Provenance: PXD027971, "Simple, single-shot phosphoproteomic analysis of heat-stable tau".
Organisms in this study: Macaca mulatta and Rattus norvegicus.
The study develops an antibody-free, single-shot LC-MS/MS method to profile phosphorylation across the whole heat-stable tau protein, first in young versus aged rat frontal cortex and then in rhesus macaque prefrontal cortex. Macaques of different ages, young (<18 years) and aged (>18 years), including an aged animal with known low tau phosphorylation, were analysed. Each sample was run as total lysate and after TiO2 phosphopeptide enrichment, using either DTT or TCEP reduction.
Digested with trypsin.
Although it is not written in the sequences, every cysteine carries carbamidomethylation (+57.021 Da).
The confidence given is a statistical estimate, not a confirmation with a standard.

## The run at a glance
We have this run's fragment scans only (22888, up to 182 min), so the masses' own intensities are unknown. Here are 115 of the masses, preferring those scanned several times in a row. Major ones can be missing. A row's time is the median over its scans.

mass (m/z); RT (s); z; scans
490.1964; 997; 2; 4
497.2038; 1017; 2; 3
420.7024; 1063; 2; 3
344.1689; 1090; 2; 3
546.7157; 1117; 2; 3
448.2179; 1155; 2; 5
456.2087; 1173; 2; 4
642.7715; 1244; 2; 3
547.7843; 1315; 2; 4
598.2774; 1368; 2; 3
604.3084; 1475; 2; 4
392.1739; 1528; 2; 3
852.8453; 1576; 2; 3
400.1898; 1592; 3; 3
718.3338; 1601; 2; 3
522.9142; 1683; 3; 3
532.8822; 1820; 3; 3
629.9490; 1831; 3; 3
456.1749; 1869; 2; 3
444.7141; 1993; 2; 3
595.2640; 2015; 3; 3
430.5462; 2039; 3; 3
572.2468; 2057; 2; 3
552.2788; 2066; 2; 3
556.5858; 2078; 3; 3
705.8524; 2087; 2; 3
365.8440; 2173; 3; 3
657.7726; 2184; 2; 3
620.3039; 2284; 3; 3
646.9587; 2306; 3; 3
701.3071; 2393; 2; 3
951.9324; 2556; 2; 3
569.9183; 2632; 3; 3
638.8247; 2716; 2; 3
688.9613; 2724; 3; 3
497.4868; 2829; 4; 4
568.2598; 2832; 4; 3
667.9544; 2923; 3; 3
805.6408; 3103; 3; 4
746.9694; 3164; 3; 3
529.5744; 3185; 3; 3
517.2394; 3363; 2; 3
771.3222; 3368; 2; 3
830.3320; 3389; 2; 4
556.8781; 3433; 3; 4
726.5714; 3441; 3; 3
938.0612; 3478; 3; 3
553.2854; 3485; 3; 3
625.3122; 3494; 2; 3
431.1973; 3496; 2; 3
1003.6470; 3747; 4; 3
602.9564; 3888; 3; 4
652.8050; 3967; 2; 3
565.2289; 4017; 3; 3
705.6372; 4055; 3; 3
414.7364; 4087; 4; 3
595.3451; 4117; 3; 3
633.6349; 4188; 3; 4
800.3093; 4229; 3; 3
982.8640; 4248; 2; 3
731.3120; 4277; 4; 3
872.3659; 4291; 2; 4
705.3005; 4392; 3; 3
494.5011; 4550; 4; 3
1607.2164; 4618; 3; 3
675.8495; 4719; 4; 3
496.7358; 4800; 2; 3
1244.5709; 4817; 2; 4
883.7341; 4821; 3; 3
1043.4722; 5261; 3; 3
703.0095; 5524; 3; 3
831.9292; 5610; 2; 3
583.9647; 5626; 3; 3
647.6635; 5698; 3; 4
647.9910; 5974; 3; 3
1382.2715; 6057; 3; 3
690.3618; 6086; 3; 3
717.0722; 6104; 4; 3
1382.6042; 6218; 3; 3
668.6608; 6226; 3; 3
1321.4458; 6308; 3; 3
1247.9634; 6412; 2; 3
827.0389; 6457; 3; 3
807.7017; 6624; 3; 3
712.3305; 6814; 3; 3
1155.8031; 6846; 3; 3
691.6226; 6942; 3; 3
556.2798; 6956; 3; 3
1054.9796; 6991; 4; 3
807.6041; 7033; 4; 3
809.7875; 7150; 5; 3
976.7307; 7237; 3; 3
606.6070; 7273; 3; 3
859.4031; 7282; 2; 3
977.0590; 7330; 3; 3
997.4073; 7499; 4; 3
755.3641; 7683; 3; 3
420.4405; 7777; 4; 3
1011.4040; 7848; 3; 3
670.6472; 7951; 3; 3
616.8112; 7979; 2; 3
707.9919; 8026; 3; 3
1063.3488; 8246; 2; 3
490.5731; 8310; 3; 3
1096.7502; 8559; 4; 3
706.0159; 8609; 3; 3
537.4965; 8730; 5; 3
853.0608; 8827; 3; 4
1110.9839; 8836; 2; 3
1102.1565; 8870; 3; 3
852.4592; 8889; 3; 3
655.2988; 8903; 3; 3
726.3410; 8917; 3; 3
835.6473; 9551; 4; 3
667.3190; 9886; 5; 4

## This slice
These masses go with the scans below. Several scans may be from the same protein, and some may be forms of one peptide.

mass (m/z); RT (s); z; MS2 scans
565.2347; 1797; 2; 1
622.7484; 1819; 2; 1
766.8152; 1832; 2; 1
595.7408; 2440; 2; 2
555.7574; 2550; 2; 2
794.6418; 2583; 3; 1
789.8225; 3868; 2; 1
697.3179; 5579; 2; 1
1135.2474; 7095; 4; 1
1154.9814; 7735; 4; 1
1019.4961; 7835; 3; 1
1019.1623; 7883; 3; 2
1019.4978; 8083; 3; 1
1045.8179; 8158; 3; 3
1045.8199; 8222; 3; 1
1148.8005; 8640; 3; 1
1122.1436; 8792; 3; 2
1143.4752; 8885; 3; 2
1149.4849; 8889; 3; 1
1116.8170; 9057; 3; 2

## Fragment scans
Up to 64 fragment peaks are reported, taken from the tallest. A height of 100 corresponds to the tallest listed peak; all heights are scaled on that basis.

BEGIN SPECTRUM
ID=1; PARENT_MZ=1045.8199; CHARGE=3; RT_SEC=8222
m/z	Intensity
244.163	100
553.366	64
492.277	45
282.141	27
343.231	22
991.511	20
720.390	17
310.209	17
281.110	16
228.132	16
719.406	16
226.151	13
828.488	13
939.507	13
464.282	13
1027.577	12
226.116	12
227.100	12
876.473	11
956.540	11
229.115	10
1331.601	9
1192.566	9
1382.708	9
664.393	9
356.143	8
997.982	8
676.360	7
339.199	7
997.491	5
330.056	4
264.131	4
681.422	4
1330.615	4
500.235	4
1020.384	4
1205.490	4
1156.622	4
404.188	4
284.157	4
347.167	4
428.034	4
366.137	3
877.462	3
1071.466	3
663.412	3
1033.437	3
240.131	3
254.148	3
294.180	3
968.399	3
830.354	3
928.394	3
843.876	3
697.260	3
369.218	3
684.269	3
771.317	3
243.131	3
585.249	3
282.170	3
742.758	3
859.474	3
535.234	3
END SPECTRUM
Peak annotations: 226.12 -> int(QP), 226.15 -> y(2)-H2O, 227.10 -> int(PE), 228.13 -> b(2), 229.12 -> int(ID), 244.16 -> y(2), 264.13 -> int(PPS-H2O), 282.14 -> int(PPS), 310.21 -> int(PIV), 339.20 -> int(QPI), 343.23 -> y(3), 347.17 -> int(AQF), 356.14 -> int(PEE), 404.19 -> int(QFQ), 492.28 -> int(PPSPL), 553.37 -> y(5), 664.39 -> y(6)-NH3, 681.42 -> y(6), 719.41 -> b(7), 828.49 -> y(7), 939.51 -> y(8)-NH3, 956.54 -> y(8), 968.40 -> y(17)-NH3 2+, 1027.58 -> y(9), 1156.62 -> y(10), 1382.71 -> y(12)
Shortlist:
#1 VQPPSPLPS[+79.9663]SIDSNSS[+79.9663]PEEAQFQPIVPK (confidence 0.15)
#2 VQPPSPLPSS[+79.9663]IDSNSS[+79.9663]PEEAQFQPIVPK (confidence 0.15)
#3 VQPPSPLPSSIDSNS[+79.9663]S[+79.9663]PEEAQFQPIVPK (confidence 0.15)
#4 VQPPSPLPSSIDS[+79.9663]NSS[+79.9663]PEEAQFQPIVPK (confidence 0.10)
From: Ankyrin 2 (Ank2, F1M9N9, Rattus norvegicus), if the peptide is right

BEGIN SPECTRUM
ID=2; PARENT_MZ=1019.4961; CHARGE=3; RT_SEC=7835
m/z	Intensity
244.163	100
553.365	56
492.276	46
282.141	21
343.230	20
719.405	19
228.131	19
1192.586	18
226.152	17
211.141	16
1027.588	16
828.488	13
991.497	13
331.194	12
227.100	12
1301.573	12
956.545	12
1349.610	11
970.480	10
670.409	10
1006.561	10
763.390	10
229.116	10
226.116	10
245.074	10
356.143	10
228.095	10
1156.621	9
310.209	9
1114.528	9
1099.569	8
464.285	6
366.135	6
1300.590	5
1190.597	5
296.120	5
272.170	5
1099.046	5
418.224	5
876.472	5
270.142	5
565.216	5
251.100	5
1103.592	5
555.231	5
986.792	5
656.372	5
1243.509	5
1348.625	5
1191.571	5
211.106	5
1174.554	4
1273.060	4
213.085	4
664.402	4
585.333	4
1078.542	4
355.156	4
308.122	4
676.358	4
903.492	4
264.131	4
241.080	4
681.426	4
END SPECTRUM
Peak annotations: 211.11 -> b(2)-NH3, 211.14 -> int(PL), 226.12 -> int(QP), 226.15 -> y(2)-H2O, 227.10 -> int(PE), 228.13 -> b(2), 229.12 -> int(ID), 244.16 -> y(2), 264.13 -> int(PPS-H2O), 282.14 -> int(PPS), 310.21 -> int(PIV), 343.23 -> y(3), 356.14 -> int(PEE), 492.28 -> int(PPSPL), 553.37 -> y(5), 555.23 -> int(PEEAQ), 664.40 -> y(6)-NH3, 681.43 -> y(6), 719.41 -> b(7), 828.49 -> y(7), 903.49 -> b(9), 956.55 -> y(8), 1027.59 -> y(9), 1103.59 -> b(11), 1156.62 -> y(10)
Shortlist:
#1 VQPPSPLPSSIDSNSS[+79.9663]PEEAQFQPIVPK via the M+1 peak (confidence 0.65)
#2 VQPPSPLPSSIDSNS[+79.9663]SPEEAQFQPIVPK via the M+1 peak (confidence 0.15)
#3 VQPPSPLPSSIDS[+79.9663]NSSPEEAQFQPIVPK via the M+1 peak (confidence 0.05)
From: Ankyrin 2 (Ank2, F1M9N9, Rattus norvegicus)

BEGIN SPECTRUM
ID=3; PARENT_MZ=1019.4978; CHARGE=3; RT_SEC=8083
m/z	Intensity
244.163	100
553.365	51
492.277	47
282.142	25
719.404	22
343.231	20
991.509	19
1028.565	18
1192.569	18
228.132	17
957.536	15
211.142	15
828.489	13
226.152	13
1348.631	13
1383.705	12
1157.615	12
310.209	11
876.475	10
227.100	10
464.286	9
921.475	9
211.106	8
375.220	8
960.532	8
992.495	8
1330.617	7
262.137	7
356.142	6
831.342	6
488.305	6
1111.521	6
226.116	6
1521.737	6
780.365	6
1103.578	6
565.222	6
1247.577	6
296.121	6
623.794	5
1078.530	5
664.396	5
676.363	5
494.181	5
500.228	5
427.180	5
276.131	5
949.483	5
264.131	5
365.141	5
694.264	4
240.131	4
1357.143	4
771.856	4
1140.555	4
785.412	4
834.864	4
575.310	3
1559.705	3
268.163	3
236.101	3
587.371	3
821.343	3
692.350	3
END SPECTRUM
Peak annotations: 211.11 -> b(2)-NH3, 211.14 -> int(PL), 226.12 -> int(QP), 226.15 -> y(2)-H2O, 227.10 -> int(PE), 228.13 -> b(2), 244.16 -> y(2), 264.13 -> int(PPS-H2O), 276.13 -> int(FQ), 282.14 -> int(PPS), 310.21 -> int(PIV), 343.23 -> y(3), 356.14 -> int(PEE), 427.18 -> int(PEEA), 492.28 -> int(PPSPL), 553.37 -> y(5), 664.40 -> y(6)-NH3, 692.35 -> y(12) 2+, 719.40 -> b(7), 828.49 -> y(7), 957.54 -> y(8), 1028.57 -> y(9), 1157.62 -> y(10), 1383.71 -> y(12)
Shortlist:
#1 VQPPSPLPSS[+79.9663]IDSNSSPEEAQ[+0.9840]FQPIVPK (confidence 0.90)
From: Ankyrin 2 (Ank2, F1M9N9, Rattus norvegicus)

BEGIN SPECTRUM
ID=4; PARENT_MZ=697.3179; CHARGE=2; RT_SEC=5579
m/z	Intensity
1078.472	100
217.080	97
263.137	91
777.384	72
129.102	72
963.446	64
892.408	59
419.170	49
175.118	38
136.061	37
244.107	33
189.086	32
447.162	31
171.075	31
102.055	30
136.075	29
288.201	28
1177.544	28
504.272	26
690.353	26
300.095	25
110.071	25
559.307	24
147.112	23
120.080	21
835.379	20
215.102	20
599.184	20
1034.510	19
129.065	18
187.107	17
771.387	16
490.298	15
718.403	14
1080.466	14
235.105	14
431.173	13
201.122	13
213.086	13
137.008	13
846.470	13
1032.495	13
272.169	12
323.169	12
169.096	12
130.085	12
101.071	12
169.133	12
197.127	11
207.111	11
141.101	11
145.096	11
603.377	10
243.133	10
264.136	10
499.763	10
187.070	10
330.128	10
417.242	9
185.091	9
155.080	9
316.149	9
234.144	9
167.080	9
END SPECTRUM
Peak annotations: 102.06 -> Imm-E, 175.12 -> y(1), 189.09 -> a(2), 217.08 -> b(2), 288.20 -> y(2), 316.15 -> b(3), 330.13 -> int(DVD), 417.24 -> y(3), 431.17 -> b(4), 504.27 -> y(4), 690.35 -> y(5), 777.38 -> y(6), 892.41 -> y(7), 963.45 -> y(8), 1078.47 -> y(9), 1177.54 -> y(10)
Shortlist:
#1 TDVDADSWSEIR (confidence 0.99)
From: Ankyrin 2 (Ank2, F1M9N9, Rattus norvegicus)

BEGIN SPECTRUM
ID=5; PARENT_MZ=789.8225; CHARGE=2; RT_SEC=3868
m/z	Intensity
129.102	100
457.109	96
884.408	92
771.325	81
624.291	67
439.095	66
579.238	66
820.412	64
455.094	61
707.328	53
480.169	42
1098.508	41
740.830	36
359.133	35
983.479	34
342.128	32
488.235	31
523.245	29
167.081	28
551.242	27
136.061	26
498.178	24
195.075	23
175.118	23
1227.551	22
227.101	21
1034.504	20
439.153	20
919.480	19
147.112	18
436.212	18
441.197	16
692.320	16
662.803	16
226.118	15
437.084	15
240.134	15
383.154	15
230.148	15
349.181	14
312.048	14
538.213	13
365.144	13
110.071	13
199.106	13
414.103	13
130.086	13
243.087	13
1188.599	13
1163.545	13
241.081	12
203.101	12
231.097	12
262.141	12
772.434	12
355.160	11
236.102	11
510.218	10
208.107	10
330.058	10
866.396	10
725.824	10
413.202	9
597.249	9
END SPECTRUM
Peak annotations: 175.12 -> y(1), 342.13 -> int(PED), 349.18 -> y(3), 383.15 -> b(4)-H3PO4, 436.21 -> y(4), 441.20 -> int(PEDV), 498.18 -> b(5)-H3PO4, 523.25 -> y(5), 597.25 -> b(6)-H3PO4, 624.29 -> y(6), 662.80 -> y(12) 2+, 707.33 -> y(7)-CH4SO, 740.83 -> p-H3PO4 2+, 771.33 -> y(7), 820.41 -> y(8)-CH4SO, 866.40 -> y(8)-H2O, 884.41 -> y(8), 919.48 -> y(9)-CH4SO, 983.48 -> y(9), 1034.50 -> y(10)-CH4SO, 1098.51 -> y(10), 1163.55 -> y(11)-CH4SO, 1227.55 -> y(11)
Shortlist:
#1 SS[+79.9663]PEDVIM[+15.9949]TSSSSR (confidence 0.80)
#2 S[+79.9663]SPEDVIM[+15.9949]TSSSSR (confidence 0.20)
From: Ankyrin 2 (Ank2, F1M9N9, Rattus norvegicus)

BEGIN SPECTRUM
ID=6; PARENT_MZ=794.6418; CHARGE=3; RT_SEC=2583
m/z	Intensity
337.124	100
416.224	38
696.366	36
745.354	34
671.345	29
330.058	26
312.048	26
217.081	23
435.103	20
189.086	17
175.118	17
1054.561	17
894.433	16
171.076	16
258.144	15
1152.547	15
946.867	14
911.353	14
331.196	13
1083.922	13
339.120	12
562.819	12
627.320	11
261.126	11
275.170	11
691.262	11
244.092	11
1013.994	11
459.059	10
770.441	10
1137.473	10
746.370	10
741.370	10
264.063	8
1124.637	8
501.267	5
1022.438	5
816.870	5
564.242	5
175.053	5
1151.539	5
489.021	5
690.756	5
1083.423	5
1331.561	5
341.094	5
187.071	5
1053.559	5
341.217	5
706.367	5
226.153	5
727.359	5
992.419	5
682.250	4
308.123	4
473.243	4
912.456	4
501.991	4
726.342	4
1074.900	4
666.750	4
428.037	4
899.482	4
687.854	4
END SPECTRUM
Peak annotations: 189.09 -> a(2), 217.08 -> b(2), 258.14 -> y(2)-NH3, 275.17 -> y(2), 564.24 -> y(4), 911.35 -> y(15) 2+, 946.87 -> y(16) 2+, 1022.44 -> y(8), 1074.90 -> y(19)-NH3 2+, 1083.42 -> y(19) 2+, 1137.47 -> y(9), 1331.56 -> y(11)
Shortlist:
#1 TDSGEASNCEGHDLDTECEQK (confidence 0.90)
From: Ankyrin 2 (Ank2, F1M9N9, Rattus norvegicus)

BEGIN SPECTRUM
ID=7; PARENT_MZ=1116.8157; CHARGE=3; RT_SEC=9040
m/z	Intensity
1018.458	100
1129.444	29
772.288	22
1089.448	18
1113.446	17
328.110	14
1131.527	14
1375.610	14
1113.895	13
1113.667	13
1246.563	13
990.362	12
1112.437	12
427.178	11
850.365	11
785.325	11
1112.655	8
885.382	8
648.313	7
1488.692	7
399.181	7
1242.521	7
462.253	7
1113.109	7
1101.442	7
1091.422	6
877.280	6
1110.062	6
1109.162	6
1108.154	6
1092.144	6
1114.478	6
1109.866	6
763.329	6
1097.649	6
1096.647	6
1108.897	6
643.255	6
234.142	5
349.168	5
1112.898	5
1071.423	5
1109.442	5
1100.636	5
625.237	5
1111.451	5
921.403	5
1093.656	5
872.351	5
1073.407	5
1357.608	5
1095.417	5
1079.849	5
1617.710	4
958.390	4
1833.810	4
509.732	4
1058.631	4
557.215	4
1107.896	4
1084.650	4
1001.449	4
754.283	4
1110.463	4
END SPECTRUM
Peak annotations: 234.14 -> y(2), 328.11 -> int(PDD), 349.17 -> y(3), 427.18 -> int(VPDD), 462.25 -> y(4), 509.73 -> y(10) 2+, 557.22 -> int(PASDAD), 648.31 -> y(6), 850.37 -> y(8), 877.28 -> b(8), 921.40 -> y(9), 990.36 -> b(9), 1018.46 -> y(10), 1071.42 -> b(10)-H2O, 1246.56 -> y(12), 1357.61 -> y(13)-H2O, 1375.61 -> y(13), 1488.69 -> y(14), 1833.81 -> y(17)
Shortlist:
#1 EAMDDEGELVPDDVSEEIEDLPASDADLDSK (confidence 0.90)
From: Ankyrin 2 (Ank2, F1M9N9, Rattus norvegicus)

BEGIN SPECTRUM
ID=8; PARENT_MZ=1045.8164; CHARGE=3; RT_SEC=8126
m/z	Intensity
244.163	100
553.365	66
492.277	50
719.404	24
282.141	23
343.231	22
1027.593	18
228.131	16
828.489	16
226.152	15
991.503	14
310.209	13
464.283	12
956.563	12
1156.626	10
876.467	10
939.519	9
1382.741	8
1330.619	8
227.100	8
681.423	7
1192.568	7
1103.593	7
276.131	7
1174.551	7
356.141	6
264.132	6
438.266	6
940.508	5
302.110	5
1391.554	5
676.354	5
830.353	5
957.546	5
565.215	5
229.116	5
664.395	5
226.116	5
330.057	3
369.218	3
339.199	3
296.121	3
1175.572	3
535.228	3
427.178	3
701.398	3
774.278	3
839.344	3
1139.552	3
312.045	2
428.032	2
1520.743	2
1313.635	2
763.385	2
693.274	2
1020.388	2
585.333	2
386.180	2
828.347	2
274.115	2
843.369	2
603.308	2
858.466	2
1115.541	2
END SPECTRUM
Peak annotations: 226.12 -> int(QP), 226.15 -> y(2)-H2O, 227.10 -> int(PE), 228.13 -> b(2), 229.12 -> int(ID), 244.16 -> y(2), 264.13 -> int(PPS-H2O), 276.13 -> int(QF), 282.14 -> int(PPS), 310.21 -> int(PIV), 339.20 -> int(QPI), 343.23 -> y(3), 356.14 -> int(PEE), 427.18 -> int(PEEA), 438.27 -> int(QPIV), 492.28 -> int(PPSPL), 553.37 -> y(5), 664.40 -> y(6)-NH3, 681.42 -> y(6), 701.40 -> b(7)-H2O, 719.40 -> b(7), 828.49 -> y(7), 939.52 -> y(8)-NH3, 956.56 -> y(8), 1027.59 -> y(9), 1103.59 -> b(11), 1156.63 -> y(10), 1382.74 -> y(12)
Shortlist:
#1 VQPPSPLPSSIDSNS[+79.9663]S[+79.9663]PEEAQFQPIVPK (confidence 0.35)
#2 VQPPSPLPSSIDS[+79.9663]NSS[+79.9663]PEEAQFQPIVPK (confidence 0.25)
#3 VQPPSPLPSSIDS[+79.9663]NS[+79.9663]SPEEAQFQPIVPK (confidence 0.05)
#4 VQPPSPLPS[+79.9663]SIDSNSS[+79.9663]PEEAQFQPIVPK (confidence 0.05)
From: Ankyrin 2 (Ank2, F1M9N9, Rattus norvegicus), if the peptide is right

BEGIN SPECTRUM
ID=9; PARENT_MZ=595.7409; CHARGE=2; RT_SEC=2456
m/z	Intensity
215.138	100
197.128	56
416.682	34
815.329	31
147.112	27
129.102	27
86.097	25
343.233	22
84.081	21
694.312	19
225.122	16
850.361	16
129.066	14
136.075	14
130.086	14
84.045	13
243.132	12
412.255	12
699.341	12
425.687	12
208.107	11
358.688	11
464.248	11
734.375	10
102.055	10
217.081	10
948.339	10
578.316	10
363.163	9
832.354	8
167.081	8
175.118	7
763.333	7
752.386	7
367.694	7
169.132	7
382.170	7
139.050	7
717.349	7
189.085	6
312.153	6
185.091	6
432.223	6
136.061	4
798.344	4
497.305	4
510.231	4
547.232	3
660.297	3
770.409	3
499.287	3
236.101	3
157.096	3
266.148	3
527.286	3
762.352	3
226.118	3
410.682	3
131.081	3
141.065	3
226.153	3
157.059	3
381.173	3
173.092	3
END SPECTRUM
Peak annotations: 84.05 -> Imm-E-H2O, 84.08 -> Imm-K-NH3, 86.10 -> Imm-L/I, 102.06 -> a(1), 129.10 -> y(1)-H2O, 130.09 -> y(1)-NH3, 147.11 -> y(1), 157.10 -> int(PS-CO), 167.08 -> int(PS-H2O), 169.13 -> int(PV-CO), 185.09 -> int(PS), 197.13 -> int(PV), 215.14 -> a(2), 225.12 -> b(2)-H2O, 243.13 -> b(2), 312.15 -> b(3)-H2O, 343.23 -> y(3), 382.17 -> y(7)-H3PO4 2+, 412.26 -> y(4)-H3PO4, 425.69 -> y(8)-H3PO4 2+, 499.29 -> y(5)-H3PO4, 510.23 -> y(4), 694.31 -> y(6), 763.33 -> y(7)-H3PO4, 850.36 -> y(8)-H3PO4, 948.34 -> y(8)
Shortlist:
#1 EISS[+79.9663]PSS[+79.9663]PVK (confidence 0.98)
From: Ankyrin 2 (Ank2, F1M9N9, Rattus norvegicus)

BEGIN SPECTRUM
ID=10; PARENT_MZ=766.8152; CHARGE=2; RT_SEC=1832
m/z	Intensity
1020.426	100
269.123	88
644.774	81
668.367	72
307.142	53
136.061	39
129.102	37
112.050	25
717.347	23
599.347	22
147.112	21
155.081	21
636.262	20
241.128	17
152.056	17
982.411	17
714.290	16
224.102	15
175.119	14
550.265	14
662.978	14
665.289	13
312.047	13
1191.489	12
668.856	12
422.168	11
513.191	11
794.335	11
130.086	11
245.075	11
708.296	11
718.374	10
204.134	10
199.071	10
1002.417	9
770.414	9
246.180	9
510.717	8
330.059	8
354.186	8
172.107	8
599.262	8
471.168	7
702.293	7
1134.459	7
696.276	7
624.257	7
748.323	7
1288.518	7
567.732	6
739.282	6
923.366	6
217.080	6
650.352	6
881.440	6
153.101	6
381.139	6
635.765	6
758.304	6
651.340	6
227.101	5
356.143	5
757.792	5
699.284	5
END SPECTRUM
Peak annotations: 129.10 -> y(1)-H2O, 130.09 -> y(1)-NH3, 147.11 -> y(1), 155.08 -> int(PG), 217.08 -> a(2), 227.10 -> int(PE), 245.08 -> b(2), 269.12 -> int(PGN), 307.14 -> y(2), 356.14 -> int(PEE), 381.14 -> b(4)-H2O, 422.17 -> y(3), 471.17 -> int(PEED), 510.72 -> y(8) 2+, 513.19 -> b(5), 550.27 -> y(4), 567.73 -> y(9) 2+, 599.26 -> int(PEEDK), 624.26 -> int(PGNPEE), 635.77 -> y(11)-H2O 2+, 636.26 -> y(11)-NH3 2+, 644.77 -> y(11) 2+, 665.29 -> y(5), 702.29 -> y(12) 2+, 714.29 -> int(PEEDKD), 739.28 -> b(7), 757.79 -> p-H2O 2+, 758.30 -> p-NH3 2+, 794.34 -> y(6), 923.37 -> y(7), 1002.42 -> y(8)-H2O, 1020.43 -> y(8), 1134.46 -> y(9), 1191.49 -> y(10)
Shortlist:
#1 EDPGNPEEDKDCK (confidence 0.99)
From: Ankyrin 2 (Ank2, F1M9N9, Rattus norvegicus)

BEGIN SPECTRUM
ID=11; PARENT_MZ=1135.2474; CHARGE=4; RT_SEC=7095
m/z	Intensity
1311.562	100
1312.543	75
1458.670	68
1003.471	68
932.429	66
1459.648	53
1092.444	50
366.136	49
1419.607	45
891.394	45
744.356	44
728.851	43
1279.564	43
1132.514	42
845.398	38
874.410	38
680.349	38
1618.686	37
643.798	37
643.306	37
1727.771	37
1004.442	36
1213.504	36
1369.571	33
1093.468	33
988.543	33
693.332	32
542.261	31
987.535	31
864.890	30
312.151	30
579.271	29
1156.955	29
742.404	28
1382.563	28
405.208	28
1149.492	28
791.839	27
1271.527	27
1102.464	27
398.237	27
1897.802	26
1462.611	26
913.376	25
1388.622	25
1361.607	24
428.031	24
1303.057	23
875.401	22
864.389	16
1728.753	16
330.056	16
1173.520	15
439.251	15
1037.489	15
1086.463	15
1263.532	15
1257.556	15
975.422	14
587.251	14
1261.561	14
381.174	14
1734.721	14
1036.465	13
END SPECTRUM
Peak annotations: 312.15 -> b(3)-H2O, 405.21 -> y(3), 439.25 -> int(PVLE), 542.26 -> y(4), 643.31 -> y(5), 744.36 -> y(6), 791.84 -> b(14)-H2O 2+, 845.40 -> y(7), 932.43 -> y(8), 975.42 -> y(17) 2+, 1003.47 -> y(9), 1092.44 -> y(19) 2+, 1132.51 -> y(10), 1156.96 -> y(20) 2+, 1213.50 -> y(21) 2+, 1271.53 -> b(11), 1279.56 -> y(23)-CH4SO 2+, 1303.06 -> y(23)-NH3 2+, 1311.56 -> y(23) 2+, 1361.61 -> y(12), 1382.56 -> b(12)-H2O, 1419.61 -> y(25) 2+, 1458.67 -> y(13), 1618.69 -> y(14), 1897.80 -> b(17)-H2O
Shortlist:
#1 EISS[+79.9663]PSS[+79.9663]PVKVEVTVTDPVLESM[+15.9949]SEDCPTQEASTTTHTER via the M+1 peak (confidence 0.25)
#2 EIS[+79.9663]SPSS[+79.9663]PVKVEVTVTDPVLESM[+15.9949]SEDCPTQEASTTTHTER via the M+1 peak (confidence 0.20)
#3 EIS[+79.9663]S[+79.9663]PSSPVKVEVTVTDPVLESM[+15.9949]SEDCPTQEASTTTHTER via the M+1 peak (confidence 0.15)
#4 EISSPS[+79.9663]S[+79.9663]PVKVEVTVTDPVLESM[+15.9949]SEDCPTQEASTTTHTER via the M+1 peak (confidence 0.15)
From: Ankyrin 2 (Ank2, F1M9N9, Rattus norvegicus), if the peptide is right

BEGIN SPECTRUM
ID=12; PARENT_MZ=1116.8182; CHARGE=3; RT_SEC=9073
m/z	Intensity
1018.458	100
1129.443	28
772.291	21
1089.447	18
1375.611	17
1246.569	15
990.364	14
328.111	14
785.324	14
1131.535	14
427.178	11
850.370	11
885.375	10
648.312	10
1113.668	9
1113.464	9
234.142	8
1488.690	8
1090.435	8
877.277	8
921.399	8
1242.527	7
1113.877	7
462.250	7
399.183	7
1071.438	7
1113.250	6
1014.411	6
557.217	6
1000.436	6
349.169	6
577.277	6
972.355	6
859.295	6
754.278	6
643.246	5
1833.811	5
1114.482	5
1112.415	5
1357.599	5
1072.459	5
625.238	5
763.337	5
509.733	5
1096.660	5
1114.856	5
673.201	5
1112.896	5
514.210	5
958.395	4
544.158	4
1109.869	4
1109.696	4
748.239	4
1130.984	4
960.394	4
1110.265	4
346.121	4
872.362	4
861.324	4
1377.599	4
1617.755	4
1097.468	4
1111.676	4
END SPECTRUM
The same precursor as scan 7. The peaks in common include that scan's y(8), y(9), y(10), y(10) 2+, y(12), y(13), y(14) and y(17).
Peak annotations: 234.14 -> y(2), 328.11 -> int(PDD), 346.12 -> int(SEE), 349.17 -> y(3), 427.18 -> int(VPDD), 462.25 -> y(4), 509.73 -> y(10) 2+, 514.21 -> int(PDDVS), 557.22 -> int(PASDAD), 577.28 -> y(5), 643.25 -> int(PDDVSE), 648.31 -> y(6), 673.20 -> b(6)-H2O, 748.24 -> b(7), 763.34 -> y(7), 850.37 -> y(8), 877.28 -> b(8), 921.40 -> y(9), 972.36 -> b(9)-H2O, 990.36 -> b(9), 1018.46 -> y(10), 1131.54 -> y(11), 1246.57 -> y(12), 1357.60 -> y(13)-H2O, 1375.61 -> y(13), 1488.69 -> y(14), 1833.81 -> y(17)
Shortlist:
#1 EAMDDEGELVPDDVSEEIEDLPASDADLDSK (confidence 0.99)
From: Ankyrin 2 (Ank2, F1M9N9, Rattus norvegicus)

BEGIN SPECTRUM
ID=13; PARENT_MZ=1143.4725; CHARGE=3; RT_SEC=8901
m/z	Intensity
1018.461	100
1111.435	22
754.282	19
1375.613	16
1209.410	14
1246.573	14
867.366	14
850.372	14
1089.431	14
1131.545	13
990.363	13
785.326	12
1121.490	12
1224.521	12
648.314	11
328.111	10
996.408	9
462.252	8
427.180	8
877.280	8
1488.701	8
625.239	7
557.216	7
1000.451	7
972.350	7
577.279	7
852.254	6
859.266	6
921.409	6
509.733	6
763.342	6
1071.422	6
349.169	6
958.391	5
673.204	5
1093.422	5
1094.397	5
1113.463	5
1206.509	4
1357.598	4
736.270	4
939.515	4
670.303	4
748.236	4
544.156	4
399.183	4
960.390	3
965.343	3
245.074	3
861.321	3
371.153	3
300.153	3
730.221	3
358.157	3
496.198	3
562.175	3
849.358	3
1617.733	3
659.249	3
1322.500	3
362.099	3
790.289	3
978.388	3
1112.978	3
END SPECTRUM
Relative to scan 12, the neutral mass is about 79.96 Da heavier. Recurring here: scan 12's y(8), y(9), y(10), y(10) 2+, y(11), y(12), y(13) and y(14).
Peak annotations: 245.07 -> int(DE), 300.15 -> int(GEL), 328.11 -> int(PDD), 349.17 -> y(3), 358.16 -> int(IED), 362.10 -> int(MDD), 371.15 -> int(PASD), 427.18 -> int(VPDD), 462.25 -> y(4), 509.73 -> y(10) 2+, 557.22 -> int(PASDAD), 562.18 -> b(5), 577.28 -> y(5), 648.31 -> y(6), 673.20 -> b(6)-H2O, 748.24 -> b(7), 763.34 -> y(7), 850.37 -> y(8), 859.27 -> b(8)-H2O, 877.28 -> b(8), 921.41 -> y(9), 972.35 -> b(9)-H2O, 990.36 -> b(9), 1000.45 -> y(10)-H2O, 1018.46 -> y(10), 1071.42 -> b(10)-H2O, 1089.43 -> b(10), 1121.49 -> y(21)-H3PO4 2+, 1131.55 -> y(11), 1246.57 -> y(12), 1357.60 -> y(13)-H2O, 1375.61 -> y(13), 1488.70 -> y(14), 1617.73 -> y(15)
Shortlist:
#1 EAMDDEGELVPDDVS[+79.9663]EEIEDLPASDADLDSK (confidence 0.99)
From: Ankyrin 2 (Ank2, F1M9N9, Rattus norvegicus)

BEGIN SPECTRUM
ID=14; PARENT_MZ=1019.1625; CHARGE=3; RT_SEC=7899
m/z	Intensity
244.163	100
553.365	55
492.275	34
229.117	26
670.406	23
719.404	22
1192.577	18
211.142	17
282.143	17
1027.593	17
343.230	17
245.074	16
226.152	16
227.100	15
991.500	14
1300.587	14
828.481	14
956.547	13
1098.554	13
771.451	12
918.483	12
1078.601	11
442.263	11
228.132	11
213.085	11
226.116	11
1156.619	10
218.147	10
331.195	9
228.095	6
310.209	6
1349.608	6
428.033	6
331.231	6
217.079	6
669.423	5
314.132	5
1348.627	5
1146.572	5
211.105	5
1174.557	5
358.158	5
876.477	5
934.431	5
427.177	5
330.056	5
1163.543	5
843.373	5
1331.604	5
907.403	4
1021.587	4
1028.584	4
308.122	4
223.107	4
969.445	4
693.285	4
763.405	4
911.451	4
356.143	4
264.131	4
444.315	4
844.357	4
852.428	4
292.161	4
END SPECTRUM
Relative to scan 3, the neutral mass is about 1.01 Da lighter. Recurring here: that scan's b(2), b(7), y(2), y(3) and y(5). Moved by the same mass: scan 3's y(8) to 956.55, y(10) to 1156.62.
Peak annotations: 211.11 -> b(2)-NH3, 226.15 -> y(2)-H2O, 228.13 -> b(2), 244.16 -> y(2), 264.13 -> int(PPS-H2O), 282.14 -> int(PPS), 310.21 -> int(PIV), 343.23 -> y(3), 356.14 -> int(PEE), 427.18 -> int(PEEA), 492.28 -> int(PPSPL), 553.37 -> y(5), 719.40 -> b(7), 956.55 -> y(8), 1156.62 -> y(10)
Shortlist:
#1 VQPPSPLPSSIDSNSS[+79.9663]PEEAQFQPIVPK (confidence 0.60)
#2 VQPPSPLPSSIDSNS[+79.9663]SPEEAQFQPIVPK (confidence 0.15)
From: Ankyrin 2 (Ank2, F1M9N9, Rattus norvegicus), if the peptide is right

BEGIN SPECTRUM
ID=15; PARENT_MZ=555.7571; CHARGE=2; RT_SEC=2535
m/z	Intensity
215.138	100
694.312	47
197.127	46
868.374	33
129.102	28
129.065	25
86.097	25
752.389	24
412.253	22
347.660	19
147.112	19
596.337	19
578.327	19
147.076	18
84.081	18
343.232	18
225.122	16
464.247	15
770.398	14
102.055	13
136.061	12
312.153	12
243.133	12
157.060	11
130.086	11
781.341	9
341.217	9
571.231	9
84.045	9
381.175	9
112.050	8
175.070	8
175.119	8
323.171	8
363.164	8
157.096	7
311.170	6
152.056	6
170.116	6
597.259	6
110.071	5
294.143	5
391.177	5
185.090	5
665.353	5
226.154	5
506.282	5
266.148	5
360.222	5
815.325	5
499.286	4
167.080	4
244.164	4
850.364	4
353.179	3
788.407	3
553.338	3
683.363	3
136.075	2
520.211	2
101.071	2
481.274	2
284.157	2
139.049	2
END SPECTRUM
Against scan 9, the neutral mass is about 79.97 Da lighter. Shared peaks include scan 9's b(2), y(1), y(3) and y(6). Moved by the same mass: that scan's y(8) to 868.37.
Peak annotations: 84.05 -> Imm-E-H2O, 84.08 -> Imm-K-NH3, 86.10 -> Imm-L/I, 102.06 -> a(1), 129.10 -> y(1)-H2O, 130.09 -> y(1)-NH3, 147.08 -> int(SS-CO), 147.11 -> y(1), 157.06 -> int(SS-H2O), 157.10 -> int(SP-CO), 167.08 -> int(SP-H2O), 175.07 -> int(SS), 185.09 -> int(SP), 197.13 -> int(PV), 215.14 -> a(2), 225.12 -> b(2)-H2O, 243.13 -> b(2), 312.15 -> b(3)-H2O, 343.23 -> y(3), 347.66 -> y(6) 2+, 391.18 -> y(7) 2+, 412.25 -> y(4)-H3PO4, 499.29 -> y(5)-H3PO4, 596.34 -> y(6)-H3PO4, 597.26 -> y(5), 683.36 -> y(7)-H3PO4, 694.31 -> y(6), 770.40 -> y(8)-H3PO4, 781.34 -> y(7), 850.36 -> y(8)-H2O, 868.37 -> y(8)
Shortlist:
#1 EISSPSS[+79.9663]PVK (confidence 0.95)
From: Ankyrin 2 (Ank2, F1M9N9, Rattus norvegicus)

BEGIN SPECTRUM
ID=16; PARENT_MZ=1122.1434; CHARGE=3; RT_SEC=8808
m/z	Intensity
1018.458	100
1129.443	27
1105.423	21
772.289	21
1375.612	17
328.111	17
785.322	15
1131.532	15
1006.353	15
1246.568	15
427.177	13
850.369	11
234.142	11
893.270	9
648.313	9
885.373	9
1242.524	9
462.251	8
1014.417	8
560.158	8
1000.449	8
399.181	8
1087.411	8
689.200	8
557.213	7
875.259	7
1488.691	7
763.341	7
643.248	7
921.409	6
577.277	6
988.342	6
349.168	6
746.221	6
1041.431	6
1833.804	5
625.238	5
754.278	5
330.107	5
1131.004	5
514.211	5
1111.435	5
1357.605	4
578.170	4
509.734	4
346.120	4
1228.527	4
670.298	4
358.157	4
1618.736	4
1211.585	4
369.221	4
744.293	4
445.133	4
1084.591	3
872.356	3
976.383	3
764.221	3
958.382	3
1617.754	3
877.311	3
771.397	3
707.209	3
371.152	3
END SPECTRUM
Compared with scan 12, the neutral mass is about 15.98 Da heavier. Recurring here: that scan's y(9), y(10), y(10) 2+, y(11), y(12), y(13), y(14) and y(17). Shifted by that mass: scan 12's b(8) to 893.27, b(9) to 1006.35.
Peak annotations: 234.14 -> y(2), 328.11 -> int(PDD), 330.11 -> b(3)-H2O, 346.12 -> int(SEE), 349.17 -> y(3), 358.16 -> int(IED), 371.15 -> int(PASD), 427.18 -> int(VPDD), 445.13 -> b(4)-H2O, 462.25 -> y(4), 509.73 -> y(10) 2+, 514.21 -> int(PDDVS), 557.21 -> int(PASDAD), 560.16 -> b(5)-H2O, 577.28 -> y(5), 578.17 -> b(5), 643.25 -> int(PDDVSE), 648.31 -> y(6), 689.20 -> b(6)-H2O, 707.21 -> b(6), 746.22 -> b(7)-H2O, 763.34 -> y(7), 850.37 -> y(8), 875.26 -> b(8)-H2O, 893.27 -> b(8), 921.41 -> y(9), 988.34 -> b(9)-H2O, 1000.45 -> y(10)-H2O, 1006.35 -> b(9), 1018.46 -> y(10), 1041.43 -> b(10)-CH4SO, 1087.41 -> b(10)-H2O, 1105.42 -> b(10), 1131.53 -> y(11), 1246.57 -> y(12), 1357.61 -> y(13)-H2O, 1375.61 -> y(13), 1488.69 -> y(14), 1833.80 -> y(17)
Shortlist:
#1 EAM[+15.9949]DDEGELVPDDVSEEIEDLPASDADLDSK (confidence 0.99)
From: Ankyrin 2 (Ank2, F1M9N9, Rattus norvegicus)

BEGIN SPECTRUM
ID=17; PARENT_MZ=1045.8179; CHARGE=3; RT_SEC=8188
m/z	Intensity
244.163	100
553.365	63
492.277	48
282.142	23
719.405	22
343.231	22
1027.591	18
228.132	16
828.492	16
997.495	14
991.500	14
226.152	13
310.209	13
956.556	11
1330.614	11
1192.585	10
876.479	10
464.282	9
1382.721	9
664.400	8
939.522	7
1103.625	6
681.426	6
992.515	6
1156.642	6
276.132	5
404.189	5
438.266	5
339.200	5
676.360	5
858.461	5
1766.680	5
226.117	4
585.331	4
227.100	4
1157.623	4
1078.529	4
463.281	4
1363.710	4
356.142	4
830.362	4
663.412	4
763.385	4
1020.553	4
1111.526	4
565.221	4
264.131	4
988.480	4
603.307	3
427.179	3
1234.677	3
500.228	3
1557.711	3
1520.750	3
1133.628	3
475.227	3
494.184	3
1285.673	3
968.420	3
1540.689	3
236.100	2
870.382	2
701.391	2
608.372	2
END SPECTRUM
Peak annotations: 226.12 -> int(QP), 226.15 -> y(2)-H2O, 227.10 -> int(PE), 228.13 -> b(2), 244.16 -> y(2), 264.13 -> int(PPS-H2O), 276.13 -> int(QF), 282.14 -> int(PPS), 310.21 -> int(PIV), 339.20 -> int(QPI), 343.23 -> y(3), 356.14 -> int(PEE), 404.19 -> int(QFQ), 427.18 -> int(PEEA), 438.27 -> int(QPIV), 475.23 -> int(AQFQ), 492.28 -> int(PPSPL), 553.37 -> y(5), 664.40 -> y(6)-NH3, 681.43 -> y(6), 701.39 -> b(7)-H2O, 719.41 -> b(7), 828.49 -> y(7), 939.52 -> y(8)-NH3, 956.56 -> y(8), 1027.59 -> y(9), 1103.63 -> b(11), 1111.53 -> y(20)-H3PO4 2+, 1156.64 -> y(10), 1285.67 -> y(11), 1382.72 -> y(12)
Shortlist:
#1 VQPPSPLPSSIDSNS[+79.9663]S[+79.9663]PEEAQFQPIVPK (confidence 0.20)
#2 VQPPSPLPS[+79.9663]SIDSNSS[+79.9663]PEEAQFQPIVPK (confidence 0.15)
#3 VQPPSPLPSS[+79.9663]IDSNSS[+79.9663]PEEAQFQPIVPK (confidence 0.15)
#4 VQPPSPLPSSIDS[+79.9663]NSS[+79.9663]PEEAQFQPIVPK (confidence 0.15)
From: Ankyrin 2 (Ank2, F1M9N9, Rattus norvegicus), if the peptide is right

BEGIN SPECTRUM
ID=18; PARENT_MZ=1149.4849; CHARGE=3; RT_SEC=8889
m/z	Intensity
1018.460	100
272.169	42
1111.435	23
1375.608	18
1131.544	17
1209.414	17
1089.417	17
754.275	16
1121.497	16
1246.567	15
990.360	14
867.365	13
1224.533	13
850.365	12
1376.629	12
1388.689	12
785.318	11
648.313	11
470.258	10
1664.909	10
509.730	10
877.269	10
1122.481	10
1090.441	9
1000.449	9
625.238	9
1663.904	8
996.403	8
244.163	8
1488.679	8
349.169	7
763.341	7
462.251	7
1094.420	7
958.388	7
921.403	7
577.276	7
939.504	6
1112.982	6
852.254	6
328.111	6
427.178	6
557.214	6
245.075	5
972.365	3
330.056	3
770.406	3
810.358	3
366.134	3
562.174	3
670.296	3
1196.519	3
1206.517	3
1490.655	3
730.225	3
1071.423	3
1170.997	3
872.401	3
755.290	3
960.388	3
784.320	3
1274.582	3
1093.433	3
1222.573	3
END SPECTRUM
Peak annotations: 245.08 -> int(DE), 349.17 -> y(3), 462.25 -> y(4), 509.73 -> y(10) 2+, 557.21 -> int(PASDAD), 562.17 -> b(5), 577.28 -> y(5), 648.31 -> y(6), 730.23 -> b(7)-H2O, 763.34 -> y(7), 850.37 -> y(8), 877.27 -> b(8), 921.40 -> y(9), 990.36 -> b(9), 1000.45 -> y(10)-H2O, 1018.46 -> y(10), 1071.42 -> b(10)-H2O, 1089.42 -> b(10), 1131.54 -> y(11), 1246.57 -> y(12), 1375.61 -> y(13), 1488.68 -> y(14)
Shortlist:
#1 EAMDDEGELVP[+15.9949]DDVS[+79.9663]EEIEDLPASDADLDSK via the M+2 peak (confidence 0.90)
From: Ankyrin 2 (Ank2, F1M9N9, Rattus norvegicus)

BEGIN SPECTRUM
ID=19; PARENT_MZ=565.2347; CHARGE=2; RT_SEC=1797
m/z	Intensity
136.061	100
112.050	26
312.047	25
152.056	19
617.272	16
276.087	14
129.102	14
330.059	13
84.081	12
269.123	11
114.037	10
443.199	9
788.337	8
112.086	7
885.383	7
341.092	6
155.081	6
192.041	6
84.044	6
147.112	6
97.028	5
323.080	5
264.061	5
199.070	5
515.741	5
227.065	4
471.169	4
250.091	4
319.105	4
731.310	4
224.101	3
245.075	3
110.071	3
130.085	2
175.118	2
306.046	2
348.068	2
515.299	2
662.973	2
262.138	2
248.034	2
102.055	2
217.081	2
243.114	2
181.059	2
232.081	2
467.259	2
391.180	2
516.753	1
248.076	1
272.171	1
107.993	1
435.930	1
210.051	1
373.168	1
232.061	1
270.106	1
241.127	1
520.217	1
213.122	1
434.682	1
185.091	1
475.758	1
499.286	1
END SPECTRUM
Against scan 10, this peptide measures about 403.16 Da lighter. Recurring here: scan 10's b(2) and y(1). Moved by the same mass: scan 10's y(6) to 391.18 (y(3) here), y(7) to 520.22 (y(4) here), y(8) to 617.27 (y(5) here), y(9) to 731.31 (y(6) here), y(10) to 788.34 (y(7) here).
Peak annotations: 84.04 -> Imm-E-H2O, 84.08 -> Imm-K-NH3, 102.06 -> a(1), 129.10 -> y(1)-H2O, 130.09 -> y(1)-NH3, 147.11 -> y(1), 217.08 -> a(2), 227.07 -> b(2)-H2O, 245.08 -> b(2), 262.14 -> y(2), 373.17 -> y(3)-H2O, 391.18 -> y(3), 434.68 -> y(8)-NH3 2+, 443.20 -> y(8) 2+, 520.22 -> y(4), 617.27 -> y(5), 731.31 -> y(6), 788.34 -> y(7), 885.38 -> y(8)
Shortlist:
#1 EDPGNPEEDK (confidence 0.99)
From: Ankyrin 2 (Ank2, F1M9N9, Rattus norvegicus)

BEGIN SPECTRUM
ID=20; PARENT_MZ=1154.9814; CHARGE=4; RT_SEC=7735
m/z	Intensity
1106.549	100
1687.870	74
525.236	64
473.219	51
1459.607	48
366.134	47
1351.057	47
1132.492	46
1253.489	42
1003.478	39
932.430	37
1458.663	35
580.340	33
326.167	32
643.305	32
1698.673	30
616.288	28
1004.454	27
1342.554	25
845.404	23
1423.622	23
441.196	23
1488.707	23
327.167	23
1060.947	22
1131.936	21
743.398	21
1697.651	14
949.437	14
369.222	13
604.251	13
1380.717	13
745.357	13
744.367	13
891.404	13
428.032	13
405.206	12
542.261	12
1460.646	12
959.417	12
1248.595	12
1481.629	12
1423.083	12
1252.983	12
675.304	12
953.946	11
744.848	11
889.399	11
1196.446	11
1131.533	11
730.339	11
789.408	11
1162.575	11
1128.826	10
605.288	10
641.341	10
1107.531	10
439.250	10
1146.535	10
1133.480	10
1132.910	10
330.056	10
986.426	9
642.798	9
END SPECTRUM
Peak annotations: 405.21 -> y(3), 439.25 -> int(PVLE), 525.24 -> y(4)-NH3, 542.26 -> y(4), 643.31 -> y(5), 744.37 -> y(6), 845.40 -> y(7), 932.43 -> y(8), 1003.48 -> y(9), 1132.49 -> y(10), 1253.49 -> y(21) 2+, 1342.55 -> y(23)-H2O 2+, 1458.66 -> y(13), 1459.61 -> y(25) 2+, 1481.63 -> b(39) 3+
Shortlist:
#1 EISS[+79.9663]PSS[+79.9663]PVKVEVTVTDPVLES[+79.9663]M[+15.9949]SEDCPTQEASTTTHTER (confidence 0.35)
#2 EISSPS[+79.9663]S[+79.9663]PVKVEVTVTDPVLES[+79.9663]M[+15.9949]SEDCPTQEASTTTHTER (confidence 0.10)
#3 EIS[+79.9663]SPSS[+79.9663]PVKVEVTVTDPVLES[+79.9663]M[+15.9949]SEDCPTQEASTTTHTER (confidence 0.10)
#4 EISS[+79.9663]PSS[+79.9663]PVKVEVT[+79.9663]VTDPVLESM[+15.9949]SEDCPTQEASTTTHTER (confidence 0.05)
From: Ankyrin 2 (Ank2, F1M9N9, Rattus norvegicus), if the peptide is right

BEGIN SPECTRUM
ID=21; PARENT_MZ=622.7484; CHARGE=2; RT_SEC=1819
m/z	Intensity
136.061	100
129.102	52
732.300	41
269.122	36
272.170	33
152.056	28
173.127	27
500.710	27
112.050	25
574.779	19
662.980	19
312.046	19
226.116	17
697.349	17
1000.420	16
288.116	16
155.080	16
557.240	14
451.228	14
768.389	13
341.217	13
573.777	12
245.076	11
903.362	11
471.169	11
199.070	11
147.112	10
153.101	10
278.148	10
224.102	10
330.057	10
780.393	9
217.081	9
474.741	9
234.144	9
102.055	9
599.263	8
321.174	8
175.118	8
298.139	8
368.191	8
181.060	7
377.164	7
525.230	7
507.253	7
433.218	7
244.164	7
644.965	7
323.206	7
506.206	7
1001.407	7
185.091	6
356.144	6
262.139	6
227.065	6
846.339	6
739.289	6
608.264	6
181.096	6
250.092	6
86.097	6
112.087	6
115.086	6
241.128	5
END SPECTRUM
Compared with scan 19, this peptide measures about 115.03 Da heavier. The peaks in common include that scan's b(2). Shifted by that mass: that scan's y(1) to 262.14 (y(2) here), y(2) to 377.16 (y(3) here), y(3) to 506.21 (y(4) here), y(5) to 732.30 (y(6) here), y(6) to 846.34 (y(7) here).
Peak annotations: 102.06 -> a(1), 217.08 -> a(2), 227.07 -> b(2)-H2O, 245.08 -> b(2), 262.14 -> y(2), 377.16 -> y(3), 500.71 -> y(9) 2+, 506.21 -> y(4), 732.30 -> y(6), 739.29 -> b(7), 846.34 -> y(7), 903.36 -> y(8), 1000.42 -> y(9)
Shortlist:
#1 EDPGNPEEDKD (confidence 0.99)
From: Ankyrin 2 (Ank2, F1M9N9, Rattus norvegicus)

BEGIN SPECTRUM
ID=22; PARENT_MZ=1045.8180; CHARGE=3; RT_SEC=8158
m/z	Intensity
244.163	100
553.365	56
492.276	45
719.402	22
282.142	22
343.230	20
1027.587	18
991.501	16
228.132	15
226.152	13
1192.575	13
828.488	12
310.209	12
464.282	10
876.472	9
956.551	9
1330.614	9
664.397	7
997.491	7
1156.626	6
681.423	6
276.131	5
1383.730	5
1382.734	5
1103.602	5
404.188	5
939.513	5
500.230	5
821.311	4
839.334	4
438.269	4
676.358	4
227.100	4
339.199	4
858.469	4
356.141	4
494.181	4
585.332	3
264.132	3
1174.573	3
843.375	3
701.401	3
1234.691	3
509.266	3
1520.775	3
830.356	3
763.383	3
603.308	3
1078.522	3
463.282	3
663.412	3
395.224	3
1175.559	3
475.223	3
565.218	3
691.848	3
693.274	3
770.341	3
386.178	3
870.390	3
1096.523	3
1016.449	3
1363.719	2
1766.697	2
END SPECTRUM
Peak annotations: 226.15 -> y(2)-H2O, 227.10 -> int(PE), 228.13 -> b(2), 244.16 -> y(2), 264.13 -> int(PPS-H2O), 276.13 -> int(QF), 282.14 -> int(PPS), 310.21 -> int(PIV), 339.20 -> int(QPI), 343.23 -> y(3), 356.14 -> int(PEE), 395.22 -> int(PSPL), 404.19 -> int(QFQ), 438.27 -> int(QPIV), 475.22 -> int(AQFQ), 492.28 -> int(PPSPL), 500.23 -> int(PSSID), 509.27 -> b(5), 553.37 -> y(5), 664.40 -> y(6)-NH3, 681.42 -> y(6), 719.40 -> b(7), 828.49 -> y(7), 939.51 -> y(8)-NH3, 956.55 -> y(8), 1027.59 -> y(9), 1103.60 -> b(11), 1156.63 -> y(10)
Shortlist:
#1 VQPPSPLPSSIDSNS[+79.9663]S[+79.9663]PEEAQFQPIVPK (confidence 0.40)
#2 VQPPSPLPSSIDS[+79.9663]NSS[+79.9663]PEEAQFQPIVPK (confidence 0.30)
#3 VQPPSPLPSSIDS[+79.9663]NS[+79.9663]SPEEAQFQPIVPK (confidence 0.05)
From: Ankyrin 2 (Ank2, F1M9N9, Rattus norvegicus), if the peptide is right

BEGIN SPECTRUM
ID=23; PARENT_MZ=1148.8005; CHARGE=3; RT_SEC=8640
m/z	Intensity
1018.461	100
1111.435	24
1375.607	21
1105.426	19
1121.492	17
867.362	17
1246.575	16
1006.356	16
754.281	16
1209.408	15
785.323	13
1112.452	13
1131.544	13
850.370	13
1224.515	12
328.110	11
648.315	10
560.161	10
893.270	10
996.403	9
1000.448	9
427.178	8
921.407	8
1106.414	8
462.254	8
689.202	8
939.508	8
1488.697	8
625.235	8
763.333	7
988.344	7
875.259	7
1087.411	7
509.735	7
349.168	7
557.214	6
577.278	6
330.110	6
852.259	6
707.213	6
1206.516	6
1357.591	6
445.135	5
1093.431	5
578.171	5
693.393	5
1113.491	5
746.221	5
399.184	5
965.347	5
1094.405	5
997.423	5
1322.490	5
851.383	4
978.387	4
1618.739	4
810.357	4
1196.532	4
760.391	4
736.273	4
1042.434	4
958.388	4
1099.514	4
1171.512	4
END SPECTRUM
Against scan 13, the neutral mass is about 15.98 Da heavier. Shared peaks include scan 13's y(8), y(9), y(10), y(10) 2+, y(11), y(12), y(13) and y(14). Shifted by that mass: that scan's b(5) to 578.17, b(8) to 893.27, b(9) to 1006.36, b(10) to 1105.43.
Peak annotations: 328.11 -> int(PDD), 330.11 -> b(3)-H2O, 349.17 -> y(3), 427.18 -> int(VPDD), 445.14 -> b(4)-H2O, 462.25 -> y(4), 509.74 -> y(10) 2+, 557.21 -> int(PASDAD), 560.16 -> b(5)-H2O, 577.28 -> y(5), 578.17 -> b(5), 648.32 -> y(6), 689.20 -> b(6)-H2O, 707.21 -> b(6), 746.22 -> b(7)-H2O, 763.33 -> y(7), 850.37 -> y(8), 875.26 -> b(8)-H2O, 893.27 -> b(8), 921.41 -> y(9), 988.34 -> b(9)-H2O, 1000.45 -> y(10)-H2O, 1006.36 -> b(9), 1018.46 -> y(10), 1087.41 -> b(10)-H2O, 1105.43 -> b(10), 1121.49 -> y(21)-H3PO4 2+, 1131.54 -> y(11), 1246.58 -> y(12), 1357.59 -> y(13)-H2O, 1375.61 -> y(13), 1488.70 -> y(14)
Shortlist:
#1 EAM[+15.9949]DDEGELVPDDVS[+79.9663]EEIEDLPASDADLDSK (confidence 0.99)
From: Ankyrin 2 (Ank2, F1M9N9, Rattus norvegicus)

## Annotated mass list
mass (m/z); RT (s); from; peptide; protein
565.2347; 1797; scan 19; EDPGNPEEDK; Ank2
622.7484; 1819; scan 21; EDPGNPEEDKD; Ank2
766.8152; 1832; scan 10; EDPGNPEEDKDCK; Ank2
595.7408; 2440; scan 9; EISS[+79.9663]PSS[+79.9663]PVK; Ank2
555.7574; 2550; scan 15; EISSPSS[+79.9663]PVK; Ank2
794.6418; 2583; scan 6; TDSGEASNCEGHDLDTECEQK; Ank2
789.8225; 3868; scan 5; SS[+79.9663]PEDVIM[+15.9949]TSSSSR (site uncertain); Ank2
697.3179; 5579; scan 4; TDVDADSWSEIR; Ank2
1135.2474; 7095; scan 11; EISS[+79.9663]PSS[+79.9663]PVKVEVTVTDPVLESM[+15.9949]SEDCPTQEASTTTHTER via the M+1 peak (only a guess); Ank2, if the peptide is right
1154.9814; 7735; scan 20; EISS[+79.9663]PSS[+79.9663]PVKVEVTVTDPVLES[+79.9663]M[+15.9949]SEDCPTQEASTTTHTER (only a guess); Ank2, if the peptide is right
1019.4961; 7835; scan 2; VQPPSPLPSSIDSNSS[+79.9663]PEEAQFQPIVPK via the M+1 peak (site uncertain); Ank2
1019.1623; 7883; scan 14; VQPPSPLPSSIDSNSS[+79.9663]PEEAQFQPIVPK (uncertain); Ank2, if the peptide is right
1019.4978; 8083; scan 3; VQPPSPLPSS[+79.9663]IDSNSSPEEAQ[+0.9840]FQPIVPK; Ank2
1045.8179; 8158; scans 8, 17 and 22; VQPPSPLPSSIDSNS[+79.9663]S[+79.9663]PEEAQFQPIVPK (only a guess); Ank2, if the peptide is right
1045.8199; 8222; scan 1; VQPPSPLPS[+79.9663]SIDSNSS[+79.9663]PEEAQFQPIVPK (only a guess); Ank2, if the peptide is right
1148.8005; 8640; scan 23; EAM[+15.9949]DDEGELVPDDVS[+79.9663]EEIEDLPASDADLDSK; Ank2
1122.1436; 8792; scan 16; EAM[+15.9949]DDEGELVPDDVSEEIEDLPASDADLDSK; Ank2
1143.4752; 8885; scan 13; EAMDDEGELVPDDVS[+79.9663]EEIEDLPASDADLDSK; Ank2
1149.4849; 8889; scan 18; EAMDDEGELVP[+15.9949]DDVS[+79.9663]EEIEDLPASDADLDSK via the M+2 peak; Ank2
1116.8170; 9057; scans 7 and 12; EAMDDEGELVPDDVSEEIEDLPASDADLDSK; Ank2

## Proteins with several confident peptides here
- Scans 2, 3, 4, 5, 6, 7, 9, 10, 12, 13, 15, 16, 18, 19, 21 and 23: 9 peptides of Ankyrin 2 (Ank2, F1M9N9, Rattus norvegicus). These scans cover residues 2677-2704, 2716-2728, 2851-2860, 2953-2987, 3025-3036 and 3160-3190 of its 3928 residues. Scans 1, 8, 11, 14, 17, 20 and 22 may belong here too.